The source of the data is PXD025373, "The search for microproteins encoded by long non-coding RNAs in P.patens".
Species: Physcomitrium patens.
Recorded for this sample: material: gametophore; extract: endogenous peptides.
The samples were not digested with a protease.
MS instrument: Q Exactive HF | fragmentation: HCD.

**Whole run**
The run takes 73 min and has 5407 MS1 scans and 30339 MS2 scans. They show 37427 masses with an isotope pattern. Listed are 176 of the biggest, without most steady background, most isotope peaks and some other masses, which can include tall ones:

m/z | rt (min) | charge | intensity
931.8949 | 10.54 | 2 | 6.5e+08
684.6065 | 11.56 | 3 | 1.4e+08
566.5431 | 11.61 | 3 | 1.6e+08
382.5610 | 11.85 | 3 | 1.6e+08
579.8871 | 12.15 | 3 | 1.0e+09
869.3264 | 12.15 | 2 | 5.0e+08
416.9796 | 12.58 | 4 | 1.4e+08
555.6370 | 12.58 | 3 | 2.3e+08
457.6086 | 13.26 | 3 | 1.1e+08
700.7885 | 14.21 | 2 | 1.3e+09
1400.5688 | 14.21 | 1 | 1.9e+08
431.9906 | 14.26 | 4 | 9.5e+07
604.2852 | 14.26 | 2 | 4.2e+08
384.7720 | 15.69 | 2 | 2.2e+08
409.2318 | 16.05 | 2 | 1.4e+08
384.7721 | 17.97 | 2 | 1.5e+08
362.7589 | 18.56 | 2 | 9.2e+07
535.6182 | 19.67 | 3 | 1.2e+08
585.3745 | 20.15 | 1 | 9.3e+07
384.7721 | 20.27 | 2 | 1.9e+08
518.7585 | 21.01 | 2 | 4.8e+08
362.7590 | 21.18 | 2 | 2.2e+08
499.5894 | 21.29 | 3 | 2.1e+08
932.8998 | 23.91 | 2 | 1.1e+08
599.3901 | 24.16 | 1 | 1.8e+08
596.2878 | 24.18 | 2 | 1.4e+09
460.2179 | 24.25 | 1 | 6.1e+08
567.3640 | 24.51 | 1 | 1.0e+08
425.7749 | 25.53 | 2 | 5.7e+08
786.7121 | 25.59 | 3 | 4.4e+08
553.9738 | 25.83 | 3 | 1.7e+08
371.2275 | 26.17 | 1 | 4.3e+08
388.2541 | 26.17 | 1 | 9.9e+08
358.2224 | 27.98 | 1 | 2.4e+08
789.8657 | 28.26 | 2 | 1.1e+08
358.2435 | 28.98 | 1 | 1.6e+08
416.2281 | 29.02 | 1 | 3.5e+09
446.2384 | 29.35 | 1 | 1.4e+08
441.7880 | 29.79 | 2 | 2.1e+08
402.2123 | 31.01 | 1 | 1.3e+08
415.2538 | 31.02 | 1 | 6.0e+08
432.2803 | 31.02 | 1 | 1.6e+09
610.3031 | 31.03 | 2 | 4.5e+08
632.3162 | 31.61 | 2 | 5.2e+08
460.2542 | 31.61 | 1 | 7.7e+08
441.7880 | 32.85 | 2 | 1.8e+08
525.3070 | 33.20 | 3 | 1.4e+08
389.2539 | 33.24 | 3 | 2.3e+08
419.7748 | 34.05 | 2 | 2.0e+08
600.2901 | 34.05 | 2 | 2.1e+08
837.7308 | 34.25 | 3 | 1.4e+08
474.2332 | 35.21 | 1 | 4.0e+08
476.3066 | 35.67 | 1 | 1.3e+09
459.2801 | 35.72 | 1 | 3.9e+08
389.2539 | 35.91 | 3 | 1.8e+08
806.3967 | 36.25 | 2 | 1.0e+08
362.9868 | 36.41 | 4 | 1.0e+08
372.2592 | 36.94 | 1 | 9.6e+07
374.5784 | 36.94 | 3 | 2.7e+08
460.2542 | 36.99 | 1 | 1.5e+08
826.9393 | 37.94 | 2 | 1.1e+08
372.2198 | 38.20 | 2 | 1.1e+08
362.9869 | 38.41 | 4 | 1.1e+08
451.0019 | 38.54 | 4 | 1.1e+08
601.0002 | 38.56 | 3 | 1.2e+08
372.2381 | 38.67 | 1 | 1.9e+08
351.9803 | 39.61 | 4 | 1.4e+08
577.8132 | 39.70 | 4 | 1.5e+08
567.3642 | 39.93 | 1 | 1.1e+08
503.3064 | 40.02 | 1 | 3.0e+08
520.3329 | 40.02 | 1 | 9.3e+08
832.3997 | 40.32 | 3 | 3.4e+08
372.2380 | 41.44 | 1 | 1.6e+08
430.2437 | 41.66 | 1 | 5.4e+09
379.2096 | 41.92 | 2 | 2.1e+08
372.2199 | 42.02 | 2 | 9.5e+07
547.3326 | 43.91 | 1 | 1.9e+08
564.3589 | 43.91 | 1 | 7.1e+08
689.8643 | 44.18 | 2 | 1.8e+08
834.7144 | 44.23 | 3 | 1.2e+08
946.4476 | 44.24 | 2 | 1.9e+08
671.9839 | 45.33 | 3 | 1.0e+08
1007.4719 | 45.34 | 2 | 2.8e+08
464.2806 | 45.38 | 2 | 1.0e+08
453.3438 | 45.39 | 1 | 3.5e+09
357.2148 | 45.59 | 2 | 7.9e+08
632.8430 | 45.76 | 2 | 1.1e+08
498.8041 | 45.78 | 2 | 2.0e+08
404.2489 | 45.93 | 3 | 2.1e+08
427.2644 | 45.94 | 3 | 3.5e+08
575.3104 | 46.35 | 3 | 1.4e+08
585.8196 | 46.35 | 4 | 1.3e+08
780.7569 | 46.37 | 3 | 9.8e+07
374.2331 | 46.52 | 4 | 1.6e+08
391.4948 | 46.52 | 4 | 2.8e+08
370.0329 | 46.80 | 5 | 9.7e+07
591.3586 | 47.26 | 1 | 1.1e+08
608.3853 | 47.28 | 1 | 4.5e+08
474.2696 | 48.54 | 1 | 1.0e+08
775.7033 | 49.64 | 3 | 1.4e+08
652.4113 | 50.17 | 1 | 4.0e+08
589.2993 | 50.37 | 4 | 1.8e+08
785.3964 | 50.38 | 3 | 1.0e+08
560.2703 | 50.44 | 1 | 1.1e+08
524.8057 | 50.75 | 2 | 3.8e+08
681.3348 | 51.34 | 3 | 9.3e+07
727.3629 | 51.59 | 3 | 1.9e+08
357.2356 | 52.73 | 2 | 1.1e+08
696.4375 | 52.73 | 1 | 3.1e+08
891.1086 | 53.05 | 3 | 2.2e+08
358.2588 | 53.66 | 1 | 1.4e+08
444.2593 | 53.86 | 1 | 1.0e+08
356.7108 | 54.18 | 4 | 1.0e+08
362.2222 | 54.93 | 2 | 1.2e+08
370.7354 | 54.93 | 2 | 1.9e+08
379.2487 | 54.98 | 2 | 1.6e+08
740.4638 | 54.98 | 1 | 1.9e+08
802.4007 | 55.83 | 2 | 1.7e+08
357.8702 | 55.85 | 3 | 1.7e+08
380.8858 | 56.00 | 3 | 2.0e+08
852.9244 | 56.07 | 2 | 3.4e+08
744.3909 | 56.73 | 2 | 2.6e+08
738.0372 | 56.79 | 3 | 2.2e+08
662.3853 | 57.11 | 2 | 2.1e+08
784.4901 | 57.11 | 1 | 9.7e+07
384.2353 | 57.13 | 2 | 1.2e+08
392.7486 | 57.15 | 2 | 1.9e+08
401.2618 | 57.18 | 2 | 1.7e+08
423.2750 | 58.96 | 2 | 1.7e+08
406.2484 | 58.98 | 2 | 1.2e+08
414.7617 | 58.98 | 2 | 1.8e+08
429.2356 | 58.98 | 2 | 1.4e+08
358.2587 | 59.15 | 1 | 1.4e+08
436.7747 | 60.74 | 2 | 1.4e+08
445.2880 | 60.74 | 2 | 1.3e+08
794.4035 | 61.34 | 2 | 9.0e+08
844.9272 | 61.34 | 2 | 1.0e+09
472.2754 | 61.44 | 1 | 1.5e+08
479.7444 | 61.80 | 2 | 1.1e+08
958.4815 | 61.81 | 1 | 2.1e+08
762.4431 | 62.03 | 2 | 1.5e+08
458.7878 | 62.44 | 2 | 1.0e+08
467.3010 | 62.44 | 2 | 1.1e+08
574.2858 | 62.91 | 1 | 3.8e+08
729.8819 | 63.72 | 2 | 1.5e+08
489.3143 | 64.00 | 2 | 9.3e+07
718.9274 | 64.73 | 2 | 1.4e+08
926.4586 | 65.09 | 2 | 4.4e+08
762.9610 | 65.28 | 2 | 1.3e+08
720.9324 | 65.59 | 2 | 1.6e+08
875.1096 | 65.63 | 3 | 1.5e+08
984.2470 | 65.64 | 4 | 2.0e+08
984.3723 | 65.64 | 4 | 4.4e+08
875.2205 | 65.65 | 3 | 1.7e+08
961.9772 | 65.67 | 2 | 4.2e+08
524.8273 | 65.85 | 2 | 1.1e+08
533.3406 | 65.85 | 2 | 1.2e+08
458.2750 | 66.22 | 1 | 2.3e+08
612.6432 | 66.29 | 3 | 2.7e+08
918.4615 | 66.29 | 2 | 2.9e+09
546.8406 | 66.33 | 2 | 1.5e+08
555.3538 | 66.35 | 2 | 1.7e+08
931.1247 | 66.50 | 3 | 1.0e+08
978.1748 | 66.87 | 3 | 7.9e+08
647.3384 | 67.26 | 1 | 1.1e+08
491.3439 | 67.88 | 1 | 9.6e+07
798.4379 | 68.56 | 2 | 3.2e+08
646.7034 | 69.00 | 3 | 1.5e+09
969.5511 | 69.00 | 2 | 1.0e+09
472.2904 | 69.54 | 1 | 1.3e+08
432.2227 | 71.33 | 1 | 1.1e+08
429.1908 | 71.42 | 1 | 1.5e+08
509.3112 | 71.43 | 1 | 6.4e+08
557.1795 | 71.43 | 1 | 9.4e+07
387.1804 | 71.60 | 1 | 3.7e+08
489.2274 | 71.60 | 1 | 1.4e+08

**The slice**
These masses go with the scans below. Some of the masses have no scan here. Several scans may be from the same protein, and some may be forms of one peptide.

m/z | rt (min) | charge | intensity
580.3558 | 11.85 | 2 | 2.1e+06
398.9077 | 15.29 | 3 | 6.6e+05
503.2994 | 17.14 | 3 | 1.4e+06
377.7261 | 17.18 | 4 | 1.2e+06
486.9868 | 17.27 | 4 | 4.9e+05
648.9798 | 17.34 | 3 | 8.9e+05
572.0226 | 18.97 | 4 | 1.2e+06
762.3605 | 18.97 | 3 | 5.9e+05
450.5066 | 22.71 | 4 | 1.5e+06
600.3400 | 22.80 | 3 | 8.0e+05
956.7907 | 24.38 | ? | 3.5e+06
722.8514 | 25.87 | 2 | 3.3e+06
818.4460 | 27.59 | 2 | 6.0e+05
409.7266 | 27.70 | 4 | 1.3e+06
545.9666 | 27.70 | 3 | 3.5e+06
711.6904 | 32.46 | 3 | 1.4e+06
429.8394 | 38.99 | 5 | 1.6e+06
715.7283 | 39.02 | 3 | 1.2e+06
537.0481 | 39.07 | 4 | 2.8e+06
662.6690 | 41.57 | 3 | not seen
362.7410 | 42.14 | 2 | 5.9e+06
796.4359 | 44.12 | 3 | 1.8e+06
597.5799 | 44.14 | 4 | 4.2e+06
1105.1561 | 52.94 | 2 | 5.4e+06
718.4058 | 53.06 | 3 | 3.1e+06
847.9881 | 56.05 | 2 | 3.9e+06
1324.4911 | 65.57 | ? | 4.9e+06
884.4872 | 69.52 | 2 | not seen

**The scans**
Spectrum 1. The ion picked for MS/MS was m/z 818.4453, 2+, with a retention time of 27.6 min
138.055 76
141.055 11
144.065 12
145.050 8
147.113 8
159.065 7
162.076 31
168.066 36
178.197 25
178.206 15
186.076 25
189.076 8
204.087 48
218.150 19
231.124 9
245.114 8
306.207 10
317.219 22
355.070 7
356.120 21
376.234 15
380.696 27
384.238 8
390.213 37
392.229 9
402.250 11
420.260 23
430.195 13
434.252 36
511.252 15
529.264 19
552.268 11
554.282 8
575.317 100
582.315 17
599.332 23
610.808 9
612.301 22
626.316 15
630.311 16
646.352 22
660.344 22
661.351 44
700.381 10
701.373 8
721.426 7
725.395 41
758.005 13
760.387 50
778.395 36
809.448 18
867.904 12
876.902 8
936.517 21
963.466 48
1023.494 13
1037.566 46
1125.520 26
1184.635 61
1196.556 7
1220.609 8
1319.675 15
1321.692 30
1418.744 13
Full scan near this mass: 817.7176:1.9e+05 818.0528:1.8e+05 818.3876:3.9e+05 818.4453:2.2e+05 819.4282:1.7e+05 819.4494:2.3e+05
Peptide candidates: {"SVKHFTGASSAFVVAK": "99%"}
Assigned peaks:
ion	m/z
y1	147.113
y2	218.150
y3	317.219
b4-H2O	434.252
b5	599.332
b12 2+	610.808
b13 2+	660.344
y13 2+	661.351
b6	700.381
y7	721.426
y14 2+	725.395
precursor-H2O 2+	809.448
y10	936.517
y11	1037.566
y12	1184.635
b12	1220.609
b13	1319.675
y13	1321.692
b14	1418.744

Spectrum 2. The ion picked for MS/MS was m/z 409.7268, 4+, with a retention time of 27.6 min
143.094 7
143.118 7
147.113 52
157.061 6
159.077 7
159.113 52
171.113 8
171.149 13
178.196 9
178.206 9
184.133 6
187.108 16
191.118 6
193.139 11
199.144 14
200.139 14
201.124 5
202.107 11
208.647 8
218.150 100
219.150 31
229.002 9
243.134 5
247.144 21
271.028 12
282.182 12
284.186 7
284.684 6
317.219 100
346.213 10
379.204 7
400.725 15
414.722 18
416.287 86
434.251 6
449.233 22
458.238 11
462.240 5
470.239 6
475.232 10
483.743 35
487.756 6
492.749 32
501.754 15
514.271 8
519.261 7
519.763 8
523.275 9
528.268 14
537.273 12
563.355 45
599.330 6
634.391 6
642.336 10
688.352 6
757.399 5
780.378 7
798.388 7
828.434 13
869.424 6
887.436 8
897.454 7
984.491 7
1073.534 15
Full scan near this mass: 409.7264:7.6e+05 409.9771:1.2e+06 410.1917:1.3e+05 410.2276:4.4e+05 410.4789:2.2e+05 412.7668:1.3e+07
The same neutral mass as scan 1, in a different charge state and at about the same time. The peaks in common include that scan's b5, y1, y2 and y3.
Peptide candidates: {"SVKHFTGASSAFVVAK": "99%"}
Assigned peaks:
ion	m/z
internal-VA-CO	143.118
y1	147.113
internal-TG	159.077
y3 2+	159.113
internal-VA	171.113
internal-VV-CO	171.149
b2	187.108
internal-VV	199.144
y2-H2O	200.139
y2-NH3	201.124
y4 2+	208.647
y2	218.150
internal-FV-CO	219.150
internal-FV	247.144
y5 2+	282.182
y3	317.219
internal-FVV	346.213
b7 2+	379.204
b8 2+	414.722
y4	416.287
b4-H2O	434.251
b9-H2O 2+	449.233
b9 2+	458.238
b10-H2O 2+	492.749
b10 2+	501.754
b11-H2O 2+	528.268
b11 2+	537.273
y5	563.355
b5	599.330
y6	634.391
b7	757.399
b8	828.434
b9-H2O	897.454
b10-H2O	984.491
b11	1073.534

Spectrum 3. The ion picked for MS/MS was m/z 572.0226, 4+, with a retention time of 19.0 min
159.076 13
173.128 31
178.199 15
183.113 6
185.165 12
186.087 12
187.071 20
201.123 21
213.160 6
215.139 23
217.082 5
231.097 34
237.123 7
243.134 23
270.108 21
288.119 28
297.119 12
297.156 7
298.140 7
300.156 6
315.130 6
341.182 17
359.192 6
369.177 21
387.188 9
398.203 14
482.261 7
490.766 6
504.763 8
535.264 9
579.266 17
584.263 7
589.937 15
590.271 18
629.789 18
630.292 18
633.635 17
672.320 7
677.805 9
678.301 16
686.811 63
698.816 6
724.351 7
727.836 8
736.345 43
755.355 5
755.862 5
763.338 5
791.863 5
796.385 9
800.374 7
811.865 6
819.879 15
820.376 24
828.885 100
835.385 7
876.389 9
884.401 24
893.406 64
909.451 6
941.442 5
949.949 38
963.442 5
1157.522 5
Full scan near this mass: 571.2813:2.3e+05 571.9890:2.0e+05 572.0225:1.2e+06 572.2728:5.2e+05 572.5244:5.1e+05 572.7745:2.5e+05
Peptide candidates: {"ADTVIEGQVNTGHQYHHHLE": "99%"}
Assigned peaks:
ion	m/z
a2	159.076
internal-TV-CO	173.128
internal-TV-H2O	183.113
internal-VI-CO	185.165
internal-GQ	186.087
b2	187.071
internal-TV	201.123
internal-VI	213.160
internal-DT	217.082
y2-H2O	243.134
b3-H2O	270.108
b3	288.119
internal-EGQ-H2O	297.119
internal-IEG	300.156
internal-EGQ	315.130
a4	359.192
b4-H2O	369.177
b4	387.188
y3	398.203
b5-H2O	482.261
y4	535.264
y9 2+	579.266
y10 2+	629.789
y10 2+ isotope	630.292
y16 3+	633.635
y5	672.320
y11-H2O 2+	677.805
y11-NH3 2+	678.301
y11 2+	686.811
y12-NH3 2+	727.836
y12 2+	736.345
y13-NH3 2+	791.863
b8-H2O	796.385
y13 2+	800.374
y14-H2O 2+	819.879
y14-NH3 2+	820.376
y14 2+	828.885
y6	835.385
y15-H2O 2+	884.401
y15 2+	893.406
y16-NH3 2+	941.442
y16 2+	949.949
y7	963.442
y9	1157.522

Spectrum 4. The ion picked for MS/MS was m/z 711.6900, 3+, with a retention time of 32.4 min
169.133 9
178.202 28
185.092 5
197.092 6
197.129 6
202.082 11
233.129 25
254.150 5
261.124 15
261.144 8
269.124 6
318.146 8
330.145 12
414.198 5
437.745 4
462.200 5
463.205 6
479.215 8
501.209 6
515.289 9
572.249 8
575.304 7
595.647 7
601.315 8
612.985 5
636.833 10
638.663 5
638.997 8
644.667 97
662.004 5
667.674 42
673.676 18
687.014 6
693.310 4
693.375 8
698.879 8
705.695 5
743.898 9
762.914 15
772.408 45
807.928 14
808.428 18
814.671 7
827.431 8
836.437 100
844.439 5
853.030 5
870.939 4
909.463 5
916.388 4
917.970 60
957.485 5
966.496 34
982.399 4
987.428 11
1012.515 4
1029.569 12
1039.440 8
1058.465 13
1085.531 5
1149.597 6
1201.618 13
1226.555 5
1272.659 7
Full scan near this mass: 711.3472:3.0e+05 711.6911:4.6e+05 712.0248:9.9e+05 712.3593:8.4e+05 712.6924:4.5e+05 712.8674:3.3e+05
Peptide candidates: {"GGSPYGAGTLAGDGTRQPTKLE": "99%"}
Assigned peaks:
ion	m/z
internal-SP	185.092
b3	202.082
internal-PY-CO	233.129
internal-PY	261.124
y2	261.144
internal-PYG	318.146
b5	462.200
b6-H2O	501.209
y9 2+	515.289
b7-H2O	572.249
y11 2+	601.315
y12 2+	636.833
y19 3+	644.667
y20 3+	673.676
y13 2+	693.375
precursor-H2O 3+	705.695
y14 2+	743.898
y15 2+	772.408
y16 2+	807.928
y16 2+ isotope	808.428
y17-H2O 2+	827.431
y17 2+	836.437
y18-NH3 2+	909.463
y18 2+	917.970
y19-H2O 2+	957.485
y19 2+	966.496
y9	1029.569
y11	1201.618
y12	1272.659

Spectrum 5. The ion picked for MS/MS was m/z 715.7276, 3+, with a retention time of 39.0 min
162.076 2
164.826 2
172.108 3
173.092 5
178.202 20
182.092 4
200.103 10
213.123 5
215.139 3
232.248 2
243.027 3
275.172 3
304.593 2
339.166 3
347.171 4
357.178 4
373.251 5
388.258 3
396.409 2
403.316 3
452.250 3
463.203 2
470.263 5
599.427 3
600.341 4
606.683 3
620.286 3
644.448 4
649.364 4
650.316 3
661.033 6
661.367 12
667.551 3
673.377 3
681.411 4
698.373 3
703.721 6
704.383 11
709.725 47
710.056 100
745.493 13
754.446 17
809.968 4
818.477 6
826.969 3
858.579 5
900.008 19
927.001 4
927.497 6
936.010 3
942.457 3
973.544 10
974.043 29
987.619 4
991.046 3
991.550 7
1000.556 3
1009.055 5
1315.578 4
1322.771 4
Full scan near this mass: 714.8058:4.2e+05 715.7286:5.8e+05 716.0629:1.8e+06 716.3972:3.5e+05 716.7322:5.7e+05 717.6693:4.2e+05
Peptide candidates: {"QAFYQGKYTAEITKKLKQ": "99%"}
Assigned peaks:
ion	m/z
a2	172.108
internal-TA	173.092
b2-H2O	182.092
b2	200.103
internal-IT	215.139
y2	275.172
b3	347.171
y6 2+	373.251
y3	388.258
y15 3+	600.341
b5-H2O	620.286
y5	644.448
y16 3+	649.364
precursor-H2O 3+	709.725
precursor-NH3 3+	710.056
y6	745.493
y13 2+	754.446
y14-NH3 2+	809.968
y14 2+	818.477
y7	858.579
y15 2+	900.008
b16-H2O 2+	927.001
b16-NH3 2+	927.497
b16 2+	936.010
y16 2+	973.544
y8	987.619
b17-H2O 2+	991.046
b17-NH3 2+	991.550
y17-NH3 2+	1000.556
y17 2+	1009.055
y11	1322.771

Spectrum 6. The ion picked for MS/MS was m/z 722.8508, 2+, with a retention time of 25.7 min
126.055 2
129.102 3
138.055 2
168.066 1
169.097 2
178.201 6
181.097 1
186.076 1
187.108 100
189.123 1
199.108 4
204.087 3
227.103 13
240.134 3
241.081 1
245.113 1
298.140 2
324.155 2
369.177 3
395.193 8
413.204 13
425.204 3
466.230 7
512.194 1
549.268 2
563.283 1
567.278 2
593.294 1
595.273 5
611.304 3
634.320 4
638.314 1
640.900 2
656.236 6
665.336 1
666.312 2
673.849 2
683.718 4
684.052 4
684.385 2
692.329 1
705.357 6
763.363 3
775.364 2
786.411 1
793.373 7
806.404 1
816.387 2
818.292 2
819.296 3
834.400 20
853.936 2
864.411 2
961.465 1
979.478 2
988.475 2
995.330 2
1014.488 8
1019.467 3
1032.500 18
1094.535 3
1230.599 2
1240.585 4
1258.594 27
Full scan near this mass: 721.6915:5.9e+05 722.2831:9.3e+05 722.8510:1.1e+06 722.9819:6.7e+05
Peptide candidates: {"APAPEPAAEPTPEPA": "99%"}
Assigned peaks:
ion	m/z
b2	169.097
internal-PT-H2O	181.097
y2	187.108
internal-PT	199.108
internal-PE	227.103
b3	240.134
y3-H2O	298.140
internal-PEP	324.155
internal-EPAA	369.177
y4-H2O	395.193
y4	413.204
internal-EPTP	425.204
b5	466.230
b6	563.283
internal-PAAEPT	567.278
y6-H2O	593.294
internal-PEPAAE	595.273
y6	611.304
b7	634.320
b8	705.357
y8-H2O	793.373
a9	806.404
b9-H2O	816.387
b9	834.400
y9-H2O	864.411
y10-H2O	961.465
y10	979.478
b11-H2O	1014.488
b11	1032.500
a13	1230.599
b13-H2O	1240.585
b13	1258.594

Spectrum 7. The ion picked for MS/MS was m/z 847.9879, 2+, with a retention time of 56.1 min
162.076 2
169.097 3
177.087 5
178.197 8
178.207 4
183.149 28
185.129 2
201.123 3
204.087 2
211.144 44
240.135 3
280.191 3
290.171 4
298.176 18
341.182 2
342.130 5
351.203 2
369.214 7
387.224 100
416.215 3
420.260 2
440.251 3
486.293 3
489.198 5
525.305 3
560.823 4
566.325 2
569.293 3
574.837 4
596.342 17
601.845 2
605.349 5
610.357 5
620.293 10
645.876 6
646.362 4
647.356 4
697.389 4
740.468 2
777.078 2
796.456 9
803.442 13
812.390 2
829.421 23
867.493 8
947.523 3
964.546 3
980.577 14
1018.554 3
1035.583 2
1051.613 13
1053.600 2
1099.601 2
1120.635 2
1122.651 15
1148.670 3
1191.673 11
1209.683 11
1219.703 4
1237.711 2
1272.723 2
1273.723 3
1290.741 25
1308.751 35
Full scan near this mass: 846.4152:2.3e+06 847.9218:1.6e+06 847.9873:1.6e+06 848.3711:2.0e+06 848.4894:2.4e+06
Peptide candidates: {"APATVEKVALAASVPISA": "99%"}
Assigned peaks:
ion	m/z
b2	169.097
y2	177.087
internal-PI-CO	183.149
internal-AL	185.129
internal-TV	201.123
internal-PI	211.144
b3	240.135
y3	290.171
internal-PIS	298.176
b4	341.182
y4-H2O	369.214
y4	387.224
b5	440.251
y5	486.293
b6	569.293
b13-H2O 2+	596.342
b13 2+	605.349
b14-H2O 2+	645.876
b14-NH3 2+	646.362
b7	697.389
b8	796.456
b9	867.493
b10	980.577
b11	1051.613
b12	1122.651
b13-H2O	1191.673
b13	1209.683
y13-H2O	1237.711
b14-H2O	1290.741
b14	1308.751

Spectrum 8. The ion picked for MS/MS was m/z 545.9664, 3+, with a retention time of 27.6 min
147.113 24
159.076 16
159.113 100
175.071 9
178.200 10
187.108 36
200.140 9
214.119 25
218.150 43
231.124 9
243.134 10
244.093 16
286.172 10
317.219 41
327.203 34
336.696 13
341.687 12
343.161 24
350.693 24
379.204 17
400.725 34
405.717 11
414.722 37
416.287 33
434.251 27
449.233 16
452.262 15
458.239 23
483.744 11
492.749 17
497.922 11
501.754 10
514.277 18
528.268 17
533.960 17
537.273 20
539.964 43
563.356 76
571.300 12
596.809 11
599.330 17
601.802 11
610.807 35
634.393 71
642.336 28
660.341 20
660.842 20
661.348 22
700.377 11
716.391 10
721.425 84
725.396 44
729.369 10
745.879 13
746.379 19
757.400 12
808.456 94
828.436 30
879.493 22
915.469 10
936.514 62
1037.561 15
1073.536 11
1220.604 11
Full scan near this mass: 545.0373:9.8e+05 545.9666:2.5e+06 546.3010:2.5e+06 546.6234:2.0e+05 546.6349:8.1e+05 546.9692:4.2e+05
Same neutral mass as scan 2, in a different charge state and at about the same time. Shared peaks include that scan's b11 2+, y1, y2, y3, y3 2+, y4, y5 and y6.
Peptide candidates: {"SVKHFTGASSAFVVAK": "99%"}
Assigned peaks:
ion	m/z
y1	147.113
internal-TG	159.076
y3 2+	159.113
internal-SS	175.071
b2	187.108
y2-H2O	200.140
y2	218.150
y3	317.219
b6-H2O 2+	341.687
b6 2+	350.693
b7 2+	379.204
b8-H2O 2+	405.717
b8 2+	414.722
y4	416.287
b4-H2O	434.251
b9-H2O 2+	449.233
b4	452.262
b9 2+	458.239
b10-H2O 2+	492.749
b10 2+	501.754
internal-KHFT	514.277
b11-H2O 2+	528.268
b11 2+	537.273
precursor-H2O 3+	539.964
y5	563.356
b5	599.330
b12-H2O 2+	601.802
b12 2+	610.807
y6	634.393
b13 2+	660.341
b13 2+ isotope	660.842
y13 2+	661.348
b6	700.377
y14-H2O 2+	716.391
y7	721.425
y14 2+	725.396
b7	757.400
y8	808.456
b8	828.436
y9	879.493
b9	915.469
y10	936.514
y11	1037.561
b11	1073.536
b12	1220.604

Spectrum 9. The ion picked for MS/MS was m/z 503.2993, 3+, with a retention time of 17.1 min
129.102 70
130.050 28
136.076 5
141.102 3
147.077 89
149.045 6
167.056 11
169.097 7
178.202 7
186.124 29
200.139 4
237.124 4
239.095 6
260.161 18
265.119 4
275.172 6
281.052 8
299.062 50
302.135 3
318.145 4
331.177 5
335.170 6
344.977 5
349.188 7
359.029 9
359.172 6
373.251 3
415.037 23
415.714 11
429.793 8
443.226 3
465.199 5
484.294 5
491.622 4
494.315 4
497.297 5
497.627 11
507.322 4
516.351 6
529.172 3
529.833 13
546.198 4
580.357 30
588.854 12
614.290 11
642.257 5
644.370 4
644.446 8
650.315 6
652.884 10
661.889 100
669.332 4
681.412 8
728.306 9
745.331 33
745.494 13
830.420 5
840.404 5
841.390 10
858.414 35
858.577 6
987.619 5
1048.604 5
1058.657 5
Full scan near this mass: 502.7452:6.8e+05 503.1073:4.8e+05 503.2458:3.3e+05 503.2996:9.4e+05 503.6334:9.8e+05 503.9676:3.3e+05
Relative to scan 5, the neutral mass is about 637.28 Da lighter. Shared peaks include scan 5's y2, y5, y6, y6 2+, y7 and y8.
Peptide candidates: {"GKYTAEITKKLKQ": "99%"}
Assigned peaks:
ion	m/z
y1-NH3	130.050
Imm-Y	136.076
y1	147.077
b2-NH3	169.097
b2	186.124
internal-YT-CO	237.124
internal-YT	265.119
y2	275.172
internal-TAE	302.135
b3-H2O	331.177
b3	349.188
y6 2+	373.251
y7 2+	429.793
internal-YTAE	465.199
y12 3+	484.294
y8 2+	494.315
precursor-H2O 3+	497.297
precursor-NH3 3+	497.627
y4	516.351
y9 2+	529.833
y10 2+	580.357
y5	644.446
b6	650.315
y11-H2O 2+	652.884
y11 2+	661.889
b12 2+	681.412
y6	745.494
y7	858.577
y8	987.619
y9	1058.657

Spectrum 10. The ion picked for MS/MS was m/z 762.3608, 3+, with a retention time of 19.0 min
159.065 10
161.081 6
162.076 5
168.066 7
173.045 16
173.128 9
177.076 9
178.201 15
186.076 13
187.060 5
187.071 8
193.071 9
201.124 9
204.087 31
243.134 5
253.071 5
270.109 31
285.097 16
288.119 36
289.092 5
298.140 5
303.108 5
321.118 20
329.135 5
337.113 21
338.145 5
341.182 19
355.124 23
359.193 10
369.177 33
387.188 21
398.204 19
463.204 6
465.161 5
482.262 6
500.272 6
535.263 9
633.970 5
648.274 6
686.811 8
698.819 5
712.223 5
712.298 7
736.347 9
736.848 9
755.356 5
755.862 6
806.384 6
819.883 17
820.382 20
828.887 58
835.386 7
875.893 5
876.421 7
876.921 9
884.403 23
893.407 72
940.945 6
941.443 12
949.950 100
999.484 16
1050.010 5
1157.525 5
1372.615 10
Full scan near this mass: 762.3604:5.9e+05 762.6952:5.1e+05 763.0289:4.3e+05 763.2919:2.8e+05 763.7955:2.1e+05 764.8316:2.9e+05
The same neutral mass as scan 3, at another charge and at about the same time. Shared peaks include scan 3's y4, y6, y9, y11 2+, y12 2+, y14 2+, y15 2+ and y16 2+.
Peptide candidates: {"ADTVIEGQVNTGHQYHHHLE": "99%"}
Assigned peaks:
ion	m/z
internal-TV-CO	173.128
b2	187.071
internal-TV	201.124
y2-H2O	243.134
b3-H2O	270.109
b3	288.119
a4	359.193
b4-H2O	369.177
b4	387.188
y3	398.204
b5-H2O	482.262
b5	500.272
y4	535.263
y11 2+	686.811
y12 2+	736.347
y12 2+ isotope	736.848
y14-H2O 2+	819.883
y14-H2O 2+ isotope	820.382
y14 2+	828.887
y6	835.386
y15-H2O 2+	884.403
y15 2+	893.407
y16-H2O 2+	940.945
y16-NH3 2+	941.443
y16 2+	949.950
y17 2+	999.484
y18 2+	1050.010
y9	1157.525
y11	1372.615

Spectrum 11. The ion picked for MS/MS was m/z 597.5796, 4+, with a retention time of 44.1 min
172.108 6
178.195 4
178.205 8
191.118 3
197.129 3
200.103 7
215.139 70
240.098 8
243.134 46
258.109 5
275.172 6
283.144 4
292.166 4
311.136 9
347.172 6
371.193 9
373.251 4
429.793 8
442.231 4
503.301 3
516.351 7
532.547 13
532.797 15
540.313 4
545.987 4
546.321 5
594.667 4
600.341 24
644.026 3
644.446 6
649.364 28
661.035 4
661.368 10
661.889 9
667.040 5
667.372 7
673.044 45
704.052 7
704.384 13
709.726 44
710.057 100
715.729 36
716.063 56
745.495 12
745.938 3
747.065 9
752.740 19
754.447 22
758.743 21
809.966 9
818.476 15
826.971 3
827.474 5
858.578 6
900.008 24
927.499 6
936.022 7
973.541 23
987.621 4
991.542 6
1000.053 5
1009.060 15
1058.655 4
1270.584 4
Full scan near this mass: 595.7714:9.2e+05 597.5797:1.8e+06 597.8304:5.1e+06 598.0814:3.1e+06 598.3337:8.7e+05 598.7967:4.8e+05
Against scan 5, this peptide measures about 242.13 Da heavier. Recurring here: that scan's y8, y13 2+, y14 2+, y15 2+, y15 3+, y16 2+, y16 3+ and y17 2+. Shifted by that mass: scan 5's b2 to 442.231 (b4 here).
Peptide candidates: {"LEQAFYQGKYTAEITKKLKQ": "99%"}
Assigned peaks:
ion	m/z
internal-QA-CO	172.108
internal-QA	200.103
a2	215.139
internal-EQ-H2O	240.098
b2	243.134
internal-EQ	258.109
y2	275.172
internal-KY	292.166
internal-QAF	347.172
b3	371.193
y6 2+	373.251
y7 2+	429.793
b4	442.231
y13 3+	503.301
y4	516.351
y14 3+	545.987
y14 3+ isotope	546.321
y15 3+	600.341
y5	644.446
y16 3+	649.364
y11 2+	661.889
y17 3+	673.044
y18 3+	715.729
y18 3+ isotope	716.063
y6	745.495
y13-NH3 2+	745.938
y13 2+	754.447
y19 3+	758.743
y14-NH3 2+	809.966
y14 2+	818.476
y7	858.578
y15 2+	900.008
y16 2+	973.541
y8	987.621
y17-H2O 2+	1000.053
y17 2+	1009.060
y9	1058.655

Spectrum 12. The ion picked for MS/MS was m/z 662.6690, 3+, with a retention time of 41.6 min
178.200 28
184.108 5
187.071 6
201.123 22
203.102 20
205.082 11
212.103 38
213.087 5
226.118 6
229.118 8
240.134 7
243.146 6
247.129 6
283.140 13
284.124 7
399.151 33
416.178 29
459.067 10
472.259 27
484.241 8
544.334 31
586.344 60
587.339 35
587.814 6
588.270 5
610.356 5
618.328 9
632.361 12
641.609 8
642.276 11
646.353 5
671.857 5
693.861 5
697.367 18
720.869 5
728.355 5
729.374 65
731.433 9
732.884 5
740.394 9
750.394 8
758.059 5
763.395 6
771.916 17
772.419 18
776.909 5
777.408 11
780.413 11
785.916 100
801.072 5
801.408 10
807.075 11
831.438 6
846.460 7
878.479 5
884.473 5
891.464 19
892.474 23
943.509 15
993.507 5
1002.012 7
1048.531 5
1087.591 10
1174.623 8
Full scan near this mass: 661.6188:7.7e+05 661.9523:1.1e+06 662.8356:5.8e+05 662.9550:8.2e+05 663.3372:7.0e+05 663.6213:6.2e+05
Peptide candidates: {"APQKSEVPHISPADLPNAD": "90%"}
Assigned peaks:
ion	m/z
y2-H2O	187.071
y2	205.082
internal-PNA	283.140
internal-PAD	284.124
y4-NH3	399.151
y4	416.178
b11 2+	587.814
b13 2+	671.857
b14 2+	729.374
b7	740.394
b15-H2O 2+	776.909
b15-NH3 2+	777.408
b15 2+	785.916
b17 2+	891.464
precursor 2+	993.507
b10	1087.591
b11	1174.623

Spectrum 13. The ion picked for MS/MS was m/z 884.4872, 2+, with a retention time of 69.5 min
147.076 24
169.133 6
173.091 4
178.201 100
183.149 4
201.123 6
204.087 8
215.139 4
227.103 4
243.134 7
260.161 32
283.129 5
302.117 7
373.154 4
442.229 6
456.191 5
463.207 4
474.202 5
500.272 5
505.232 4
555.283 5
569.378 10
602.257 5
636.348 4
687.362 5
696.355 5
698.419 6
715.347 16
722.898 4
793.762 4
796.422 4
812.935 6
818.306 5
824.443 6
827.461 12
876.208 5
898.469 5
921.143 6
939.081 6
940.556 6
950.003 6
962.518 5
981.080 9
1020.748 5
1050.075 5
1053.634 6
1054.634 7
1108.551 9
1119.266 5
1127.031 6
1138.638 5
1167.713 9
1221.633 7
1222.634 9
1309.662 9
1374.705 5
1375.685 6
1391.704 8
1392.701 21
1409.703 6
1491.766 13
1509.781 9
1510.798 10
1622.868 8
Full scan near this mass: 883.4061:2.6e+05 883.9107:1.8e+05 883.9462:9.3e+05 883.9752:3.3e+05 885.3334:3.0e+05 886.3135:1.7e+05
Peptide candidates: {"(ac)-MQATQLLLEEPIRLA": "99%"}
Assigned peaks:
ion	m/z
b2	302.117
b3	373.154
b4-H2O	456.191
b4	474.202
y5	569.378
b5	602.257
y6	698.419
b6	715.347
y7	827.461
y8	940.556
y9	1053.634
y9 isotope	1054.634
b12-NH3	1392.701

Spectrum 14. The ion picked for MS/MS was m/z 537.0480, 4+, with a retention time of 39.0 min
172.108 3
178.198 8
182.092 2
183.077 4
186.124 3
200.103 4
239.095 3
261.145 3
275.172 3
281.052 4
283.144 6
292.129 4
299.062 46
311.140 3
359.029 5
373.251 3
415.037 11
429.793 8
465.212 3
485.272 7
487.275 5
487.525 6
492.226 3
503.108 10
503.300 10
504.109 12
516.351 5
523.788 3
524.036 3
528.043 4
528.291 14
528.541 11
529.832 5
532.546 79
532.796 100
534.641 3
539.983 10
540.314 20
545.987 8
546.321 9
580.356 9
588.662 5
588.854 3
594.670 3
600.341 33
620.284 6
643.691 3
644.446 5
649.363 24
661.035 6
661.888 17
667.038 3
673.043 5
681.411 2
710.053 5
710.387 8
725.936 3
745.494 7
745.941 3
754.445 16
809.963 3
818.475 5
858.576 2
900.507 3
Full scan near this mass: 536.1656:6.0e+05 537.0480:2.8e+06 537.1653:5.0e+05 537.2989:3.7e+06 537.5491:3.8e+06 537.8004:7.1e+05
The same neutral mass as scan 5, at another charge and at about the same time. The peaks in common include scan 5's y5, y6, y6 2+, y7, y13 2+, y14 2+, y15 3+ and y16 3+.
Peptide candidates: {"QAFYQGKYTAEITKKLKQ": "99%"}
Assigned peaks:
ion	m/z
a2	172.108
b2-H2O	182.092
b2-NH3	183.077
internal-GK	186.124
b2	200.103
y2	275.172
internal-FY-CO	283.144
internal-YQ	292.129
internal-FY	311.140
y6 2+	373.251
y7 2+	429.793
y16 4+	487.275
y16 4+ isotope	487.525
b4-H2O	492.226
y13 3+	503.300
y4	516.351
y9 2+	529.832
precursor-H2O 4+	532.546
precursor-NH3 4+	532.796
y14 3+	545.987
y14 3+ isotope	546.321
y10 2+	580.356
y15 3+	600.341
b5-H2O	620.284
y5	644.446
y16 3+	649.363
y11 2+	661.888
b17 3+	667.038
y17 3+	673.043
y12 2+	725.936
y6	745.494
y13 2+	754.445
y14-NH3 2+	809.963
y14 2+	818.475
y7	858.576

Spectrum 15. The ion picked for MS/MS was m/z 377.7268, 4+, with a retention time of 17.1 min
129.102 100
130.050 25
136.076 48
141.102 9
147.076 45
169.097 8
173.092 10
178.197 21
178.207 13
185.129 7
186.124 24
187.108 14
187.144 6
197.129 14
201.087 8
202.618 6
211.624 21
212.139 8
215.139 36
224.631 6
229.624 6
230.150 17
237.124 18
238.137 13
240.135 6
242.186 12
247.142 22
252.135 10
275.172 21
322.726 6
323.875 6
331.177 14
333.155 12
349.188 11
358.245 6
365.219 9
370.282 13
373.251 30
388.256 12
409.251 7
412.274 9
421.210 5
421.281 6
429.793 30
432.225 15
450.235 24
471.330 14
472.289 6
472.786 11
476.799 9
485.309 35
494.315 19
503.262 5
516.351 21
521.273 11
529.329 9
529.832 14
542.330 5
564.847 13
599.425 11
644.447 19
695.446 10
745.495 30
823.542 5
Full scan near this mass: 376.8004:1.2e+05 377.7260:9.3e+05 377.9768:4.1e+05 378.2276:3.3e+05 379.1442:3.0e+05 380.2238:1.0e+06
The same neutral mass as scan 9, at another charge and at about the same time. Shared peaks include that scan's y2, y4, y5, y6, y6 2+, y7 2+, y8 2+ and y9 2+.
Peptide candidates: {"GKYTAEITKKLKQ": "99%"}
Assigned peaks:
ion	m/z
y1-NH3	130.050
Imm-Y	136.076
y1	147.076
b2-NH3	169.097
internal-TA	173.092
b2	186.124
internal-IT-CO	187.144
internal-IT-H2O	197.129
internal-AE	201.087
internal-TK-H2O	212.139
internal-IT	215.139
internal-TK	230.150
internal-KL	242.186
b5-H2O 2+	252.135
y2	275.172
y5 2+	322.726
b3-H2O	331.177
b3	349.188
internal-TKK	358.245
internal-KKL	370.282
y6 2+	373.251
y3	388.256
y7-NH3 2+	421.281
y7 2+	429.793
b4-H2O	432.225
b4	450.235
internal-ITKK	471.330
y8-H2O 2+	485.309
y8 2+	494.315
b5-H2O	503.262
y4	516.351
b5	521.273
y9 2+	529.832
y5	644.447
y6	745.495

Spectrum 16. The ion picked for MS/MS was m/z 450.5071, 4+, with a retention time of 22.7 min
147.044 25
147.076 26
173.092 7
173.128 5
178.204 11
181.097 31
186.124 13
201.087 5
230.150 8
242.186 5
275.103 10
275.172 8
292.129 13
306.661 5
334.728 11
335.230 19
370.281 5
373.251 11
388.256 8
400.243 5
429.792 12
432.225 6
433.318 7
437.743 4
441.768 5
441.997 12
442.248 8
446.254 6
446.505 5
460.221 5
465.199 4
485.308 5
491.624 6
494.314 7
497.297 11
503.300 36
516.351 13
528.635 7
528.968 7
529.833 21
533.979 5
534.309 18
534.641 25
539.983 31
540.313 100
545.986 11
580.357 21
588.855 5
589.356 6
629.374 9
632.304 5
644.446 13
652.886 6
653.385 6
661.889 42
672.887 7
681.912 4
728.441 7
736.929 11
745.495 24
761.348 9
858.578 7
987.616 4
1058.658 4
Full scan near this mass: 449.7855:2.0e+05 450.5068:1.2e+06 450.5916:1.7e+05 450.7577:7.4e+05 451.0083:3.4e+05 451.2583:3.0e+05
Against scan 15, the neutral mass is about 291.12 Da heavier. Shared peaks include scan 15's y3, y4, y5, y6, y6 2+, y7 2+, y8 2+ and y9 2+.
Peptide candidates: {"YQGKYTAEITKKLKQ": "99%"}
Assigned peaks:
ion	m/z
y1	147.076
internal-TA	173.092
internal-GK	186.124
internal-AE	201.087
internal-TK	230.150
internal-KL	242.186
b2-NH3	275.103
y2	275.172
b2	292.129
internal-KKL	370.281
y6 2+	373.251
y3	388.256
y7 2+	429.792
precursor-NH3 4+	446.254
precursor-NH3 4+ isotope	446.505
b4-NH3	460.221
internal-YTAE	465.199
y8-H2O 2+	485.308
y8 2+	494.314
y13 3+	503.300
y4	516.351
y9 2+	529.833
y14 3+	545.986
y10 2+	580.357
y5	644.446
y11-H2O 2+	652.886
y11-H2O 2+ isotope	653.385
y11 2+	661.889
y6	745.495
y7	858.578
y8	987.616
y9	1058.658

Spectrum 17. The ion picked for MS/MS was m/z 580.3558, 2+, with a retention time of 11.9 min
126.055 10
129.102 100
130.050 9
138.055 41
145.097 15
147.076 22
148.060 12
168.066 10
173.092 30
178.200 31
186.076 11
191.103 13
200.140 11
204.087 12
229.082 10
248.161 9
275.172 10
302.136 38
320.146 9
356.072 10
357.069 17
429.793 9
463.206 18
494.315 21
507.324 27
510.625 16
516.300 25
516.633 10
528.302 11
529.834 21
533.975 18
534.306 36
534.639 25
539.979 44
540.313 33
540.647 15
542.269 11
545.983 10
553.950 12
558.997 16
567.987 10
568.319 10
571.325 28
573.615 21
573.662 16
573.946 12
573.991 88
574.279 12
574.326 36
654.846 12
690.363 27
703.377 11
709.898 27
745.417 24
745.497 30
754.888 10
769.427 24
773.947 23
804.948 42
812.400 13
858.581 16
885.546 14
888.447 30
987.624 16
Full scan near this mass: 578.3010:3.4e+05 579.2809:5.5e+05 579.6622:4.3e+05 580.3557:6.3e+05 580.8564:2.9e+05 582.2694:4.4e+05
Relative to scan 9, this peptide measures about 348.18 Da lighter. The peaks in common include scan 9's y1, y2, y6, y7, y7 2+, y8, y8 2+ and y9 2+. Moved by the same mass, divided by the ion's charge: that scan's b6 to 302.136 (b3 here), b12 2+ to 507.324 (b9 2+ here).
Peptide candidates: {"TAEITKKLKQ": "95%"}
Assigned peaks:
ion	m/z
y1-NH3	130.050
a2	145.097
y1	147.076
b2	173.092
y2	275.172
b3	302.136
y7 2+	429.793
y8 2+	494.315
b9 2+	507.324
y9 2+	529.834
y6	745.497
y7	858.581
b8	885.546
y8	987.624

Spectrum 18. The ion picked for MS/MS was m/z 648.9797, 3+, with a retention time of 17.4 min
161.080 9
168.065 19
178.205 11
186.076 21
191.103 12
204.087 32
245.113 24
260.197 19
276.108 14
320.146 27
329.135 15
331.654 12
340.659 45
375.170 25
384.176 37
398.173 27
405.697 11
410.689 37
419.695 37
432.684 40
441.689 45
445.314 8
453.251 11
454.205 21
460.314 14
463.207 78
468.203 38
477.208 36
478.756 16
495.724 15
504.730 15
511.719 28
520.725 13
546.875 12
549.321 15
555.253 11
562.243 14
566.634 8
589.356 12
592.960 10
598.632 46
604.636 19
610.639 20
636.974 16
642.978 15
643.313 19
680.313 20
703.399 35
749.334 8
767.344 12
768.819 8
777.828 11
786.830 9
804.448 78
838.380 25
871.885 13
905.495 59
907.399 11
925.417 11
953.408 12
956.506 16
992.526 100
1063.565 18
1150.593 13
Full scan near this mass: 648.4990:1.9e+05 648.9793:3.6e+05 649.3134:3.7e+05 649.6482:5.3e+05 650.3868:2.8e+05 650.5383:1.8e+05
Peptide candidates: {"DPRHSSDSASTTNESILK": "99%"}
Assigned peaks:
ion	m/z
b4-NH3 2+	245.113
y2	260.197
b6-H2O 2+	331.654
b6 2+	340.659
b7 2+	398.173
b8-H2O 2+	432.684
b8 2+	441.689
y8 2+	453.251
y4	460.314
b9-H2O 2+	468.203
b9 2+	477.208
b10-H2O 2+	511.719
b10 2+	520.725
b11-H2O 2+	562.243
y5	589.356
y17 3+	610.639
precursor-H2O 3+	642.978
precursor-H2O 3+ isotope	643.313
b6	680.313
y6	703.399
b15-H2O 2+	777.828
b15 2+	786.830
y7	804.448
y8	905.495
a9	925.417
b9	953.408
y9	992.526
y10	1063.565
y11	1150.593

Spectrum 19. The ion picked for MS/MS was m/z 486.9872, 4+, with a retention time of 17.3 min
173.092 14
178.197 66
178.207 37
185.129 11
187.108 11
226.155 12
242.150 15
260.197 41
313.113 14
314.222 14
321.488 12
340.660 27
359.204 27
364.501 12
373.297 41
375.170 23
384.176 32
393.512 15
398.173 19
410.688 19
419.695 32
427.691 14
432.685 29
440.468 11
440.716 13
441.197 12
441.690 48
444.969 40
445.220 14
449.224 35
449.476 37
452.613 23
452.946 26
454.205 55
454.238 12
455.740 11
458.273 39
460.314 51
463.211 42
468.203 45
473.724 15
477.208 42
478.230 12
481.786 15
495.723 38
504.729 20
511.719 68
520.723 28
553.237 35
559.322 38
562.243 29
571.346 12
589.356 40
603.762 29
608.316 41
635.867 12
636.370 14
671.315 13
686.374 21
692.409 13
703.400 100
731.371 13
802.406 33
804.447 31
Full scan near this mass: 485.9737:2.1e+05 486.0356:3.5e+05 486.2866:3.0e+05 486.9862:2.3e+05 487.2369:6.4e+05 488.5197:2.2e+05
The same neutral mass as scan 18, in a different charge state and at about the same time. Recurring here: scan 18's b8 2+, b9 2+, b10 2+, y2, y4, y5, y6 and y7.
Peptide candidates: {"DPRHSSDSASTTNESILK": "99%"}
Assigned peaks:
ion	m/z
y2	260.197
b6 2+	340.660
b7 2+	398.173
b8-H2O 2+	432.685
b8 2+	441.690
y4	460.314
b9-H2O 2+	468.203
b9 2+	477.208
b10-H2O 2+	511.719
b10 2+	520.723
b11-H2O 2+	562.243
y5-H2O	571.346
y5	589.356
y6-NH3	686.374
y6	703.400
y7	804.447

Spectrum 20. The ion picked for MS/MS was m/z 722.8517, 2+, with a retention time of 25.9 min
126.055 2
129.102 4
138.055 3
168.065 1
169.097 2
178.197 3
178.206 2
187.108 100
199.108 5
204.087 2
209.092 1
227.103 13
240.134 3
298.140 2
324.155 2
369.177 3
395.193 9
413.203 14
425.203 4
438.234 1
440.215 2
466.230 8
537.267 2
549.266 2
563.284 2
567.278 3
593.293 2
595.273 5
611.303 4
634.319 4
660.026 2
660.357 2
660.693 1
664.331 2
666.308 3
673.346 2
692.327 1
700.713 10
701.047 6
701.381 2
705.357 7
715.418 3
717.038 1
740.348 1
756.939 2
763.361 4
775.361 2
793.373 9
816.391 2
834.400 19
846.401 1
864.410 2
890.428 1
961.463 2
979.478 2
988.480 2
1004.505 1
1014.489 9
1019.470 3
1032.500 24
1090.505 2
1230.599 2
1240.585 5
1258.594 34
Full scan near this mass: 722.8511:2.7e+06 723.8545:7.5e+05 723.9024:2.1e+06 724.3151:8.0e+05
Same precursor as scan 6 and at about the same time. Recurring here: that scan's b8, b9, b11, b13, y2, y4, y6 and y10.
Peptide candidates: {"APAPEPAAEPTPEPA": "99%"}
Assigned peaks:
ion	m/z
b2	169.097
y2	187.108
internal-PT	199.108
internal-PE-H2O	209.092
internal-PE	227.103
b3	240.134
y3-H2O	298.140
internal-PEP	324.155
internal-EPAA	369.177
y4-H2O	395.193
y4	413.203
internal-EPTP	425.203
a5	438.234
b5	466.230
b6	563.284
internal-PAAEPT	567.278
y6-H2O	593.293
internal-PEPAAE	595.273
y6	611.303
b7	634.319
b8	705.357
y7	740.348
y8-H2O	793.373
b9-H2O	816.391
b9	834.400
y9-H2O	864.410
y10-H2O	961.463
y10	979.478
a11	1004.505
b11-H2O	1014.489
b11	1032.500
y11-H2O	1090.505
a13	1230.599
b13-H2O	1240.585
b13	1258.594

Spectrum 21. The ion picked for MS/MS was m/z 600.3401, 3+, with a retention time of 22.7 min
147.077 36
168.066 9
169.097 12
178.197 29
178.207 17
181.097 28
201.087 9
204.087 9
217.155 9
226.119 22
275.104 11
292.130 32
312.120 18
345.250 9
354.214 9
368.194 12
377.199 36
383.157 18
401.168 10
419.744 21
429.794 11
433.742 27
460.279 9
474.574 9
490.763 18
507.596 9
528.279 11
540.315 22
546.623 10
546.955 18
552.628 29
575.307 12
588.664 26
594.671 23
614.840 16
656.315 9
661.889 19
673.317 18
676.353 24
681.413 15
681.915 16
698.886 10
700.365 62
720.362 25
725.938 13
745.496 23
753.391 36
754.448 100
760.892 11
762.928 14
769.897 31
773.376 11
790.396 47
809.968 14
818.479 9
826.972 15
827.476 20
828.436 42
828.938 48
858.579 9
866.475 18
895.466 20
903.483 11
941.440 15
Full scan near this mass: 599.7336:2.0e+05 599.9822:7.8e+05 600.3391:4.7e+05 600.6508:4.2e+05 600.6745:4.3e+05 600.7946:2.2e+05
The same neutral mass as scan 16, in a different charge state and at about the same time. The peaks in common include that scan's b2, y1, y6, y7, y7 2+ and y11 2+.
Peptide candidates: {"YQGKYTAEITKKLKQ": "99%"}
Assigned peaks:
ion	m/z
y1	147.077
b2-NH3	275.104
b2	292.130
y7 2+	429.794
precursor-NH3 3+	594.671
y11 2+	661.889
y12 2+	725.938
y6	745.496
y13 2+	754.448
b13 2+	762.928
y14-NH3 2+	809.968
y14 2+	818.479
b14 2+	826.972
b14 2+ isotope	827.476
y7	858.579
b8	941.440
Further peaks fit a co-eluting peptide: AAPQKSSGPAINTDDKVV (3+, m/z 599.98): y2 217.155, y3 345.250, b4 368.194, y4 460.279, y5 575.307, y6 676.353, y7 790.396, b10 895.466, y8 903.483

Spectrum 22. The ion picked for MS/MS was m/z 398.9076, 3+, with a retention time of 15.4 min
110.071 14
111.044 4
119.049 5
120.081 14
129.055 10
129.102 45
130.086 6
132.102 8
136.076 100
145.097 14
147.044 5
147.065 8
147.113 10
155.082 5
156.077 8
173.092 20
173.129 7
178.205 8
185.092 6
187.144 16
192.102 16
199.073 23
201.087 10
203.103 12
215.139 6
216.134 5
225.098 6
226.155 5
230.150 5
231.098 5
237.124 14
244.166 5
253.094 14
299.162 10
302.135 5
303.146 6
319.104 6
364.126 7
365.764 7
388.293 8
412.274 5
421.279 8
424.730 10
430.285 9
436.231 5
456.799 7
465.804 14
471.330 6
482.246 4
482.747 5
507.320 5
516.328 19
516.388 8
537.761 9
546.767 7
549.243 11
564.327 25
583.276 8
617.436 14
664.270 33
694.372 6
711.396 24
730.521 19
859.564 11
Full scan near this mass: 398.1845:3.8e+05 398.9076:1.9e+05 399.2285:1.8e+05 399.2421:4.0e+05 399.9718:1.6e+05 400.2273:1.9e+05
Peptide candidates: {"YTAEITKKLK": "99%"}
Assigned peaks:
ion	m/z
y1-H2O	129.102
y1-NH3	130.086
Imm-Y	136.076
y1	147.113
a2	237.124
internal-TAE	302.135
y6 2+	365.764
y3	388.293
y7-H2O 2+	421.279
y7 2+	430.285
y8-H2O 2+	456.799
y8 2+	465.804
internal-ITKK	471.330
y9-H2O 2+	507.320
y9 2+	516.328
y4	516.388
y5	617.436
y6	730.521
y7	859.564

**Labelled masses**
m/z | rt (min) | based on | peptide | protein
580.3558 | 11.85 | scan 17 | TAEITKKLKQ | NAD(P)H dehydrogenase (quinone) (A9RW94)
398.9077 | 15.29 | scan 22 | YTAEITKKLK | NAD(P)H dehydrogenase (quinone) (A9RW94)
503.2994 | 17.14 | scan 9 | GKYTAEITKKLKQ | NAD(P)H dehydrogenase (quinone) (A9RW94)
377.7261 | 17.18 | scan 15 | GKYTAEITKKLKQ | NAD(P)H dehydrogenase (quinone) (A9RW94)
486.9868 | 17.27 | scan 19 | DPRHSSDSASTTNESILK | Pyruvate kinase (A9RJ92)
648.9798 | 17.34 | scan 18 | DPRHSSDSASTTNESILK | Pyruvate kinase (A9RJ92)
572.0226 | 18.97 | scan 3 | ADTVIEGQVNTGHQYHHHLE | Xanthine dehydrogenase (A0A2K1L2D3)
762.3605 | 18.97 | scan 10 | ADTVIEGQVNTGHQYHHHLE | Xanthine dehydrogenase (A0A2K1L2D3)
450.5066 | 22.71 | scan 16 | YQGKYTAEITKKLKQ | NAD(P)H dehydrogenase (quinone) (A9RW94)
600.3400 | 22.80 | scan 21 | YQGKYTAEITKKLKQ | NAD(P)H dehydrogenase (quinone) (A9RW94)
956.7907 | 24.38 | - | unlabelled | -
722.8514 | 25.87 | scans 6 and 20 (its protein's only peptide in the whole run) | APAPEPAAEPTPEPA | HMA domain-containing protein (A0A2K1K1S3) (rests on one peptide)
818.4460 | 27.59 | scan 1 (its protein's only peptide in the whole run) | SVKHFTGASSAFVVAK | Neutral ceramidase (A0A2K1KMZ5) (rests on one peptide)
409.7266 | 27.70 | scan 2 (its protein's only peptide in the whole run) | SVKHFTGASSAFVVAK | Neutral ceramidase (A0A2K1KMZ5) (rests on one peptide)
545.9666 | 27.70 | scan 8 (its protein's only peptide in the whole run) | SVKHFTGASSAFVVAK | Neutral ceramidase (A0A2K1KMZ5) (rests on one peptide)
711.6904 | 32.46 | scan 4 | GGSPYGAGTLAGDGTRQPTKLE | NAD(P)H dehydrogenase (quinone) (A9RW94)
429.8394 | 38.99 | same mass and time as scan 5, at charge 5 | QAFYQGKYTAEITKKLKQ | NAD(P)H dehydrogenase (quinone) (A9RW94)
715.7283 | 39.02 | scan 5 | QAFYQGKYTAEITKKLKQ | NAD(P)H dehydrogenase (quinone) (A9RW94)
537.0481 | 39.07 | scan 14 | QAFYQGKYTAEITKKLKQ | NAD(P)H dehydrogenase (quinone) (A9RW94)
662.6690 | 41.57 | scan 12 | APQKSEVPHISPADLPNAD | NAD(P)H dehydrogenase (quinone) (A9RW94)
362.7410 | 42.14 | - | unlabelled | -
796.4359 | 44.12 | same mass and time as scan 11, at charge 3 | LEQAFYQGKYTAEITKKLKQ | NAD(P)H dehydrogenase (quinone) (A9RW94)
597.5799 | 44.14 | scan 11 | LEQAFYQGKYTAEITKKLKQ | NAD(P)H dehydrogenase (quinone) (A9RW94)
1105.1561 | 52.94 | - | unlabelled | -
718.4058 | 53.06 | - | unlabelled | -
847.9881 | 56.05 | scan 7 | APATVEKVALAASVPISA | Xanthine dehydrogenase (A0A2K1L2D3)
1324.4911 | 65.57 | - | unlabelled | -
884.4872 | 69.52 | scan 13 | (ac)-MQATQLLLEEPIRLA | Pyruvate kinase (A9RJ92)

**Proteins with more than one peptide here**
- Scans 3, 7 and 10: 2 peptides of Xanthine dehydrogenase (LOC112278906, A0A2K1L2D3). These scans cover residues 689-708 and 1258-1275 of its 1283 residues.
- Scans 4, 5, 9, 11, 12, 14, 15, 16, 17, 21 and 22: 8 peptides of NAD(P)H dehydrogenase (quinone) (LOC112287607, A9RW94). These scans cover residues 54-72 and 160-201 of its 201 residues.
- Scans 13, 18 and 19: 2 peptides of Pyruvate kinase (LOC112275062, A9RJ92). These scans cover residues 1-15 and 473-490 of its 526 residues.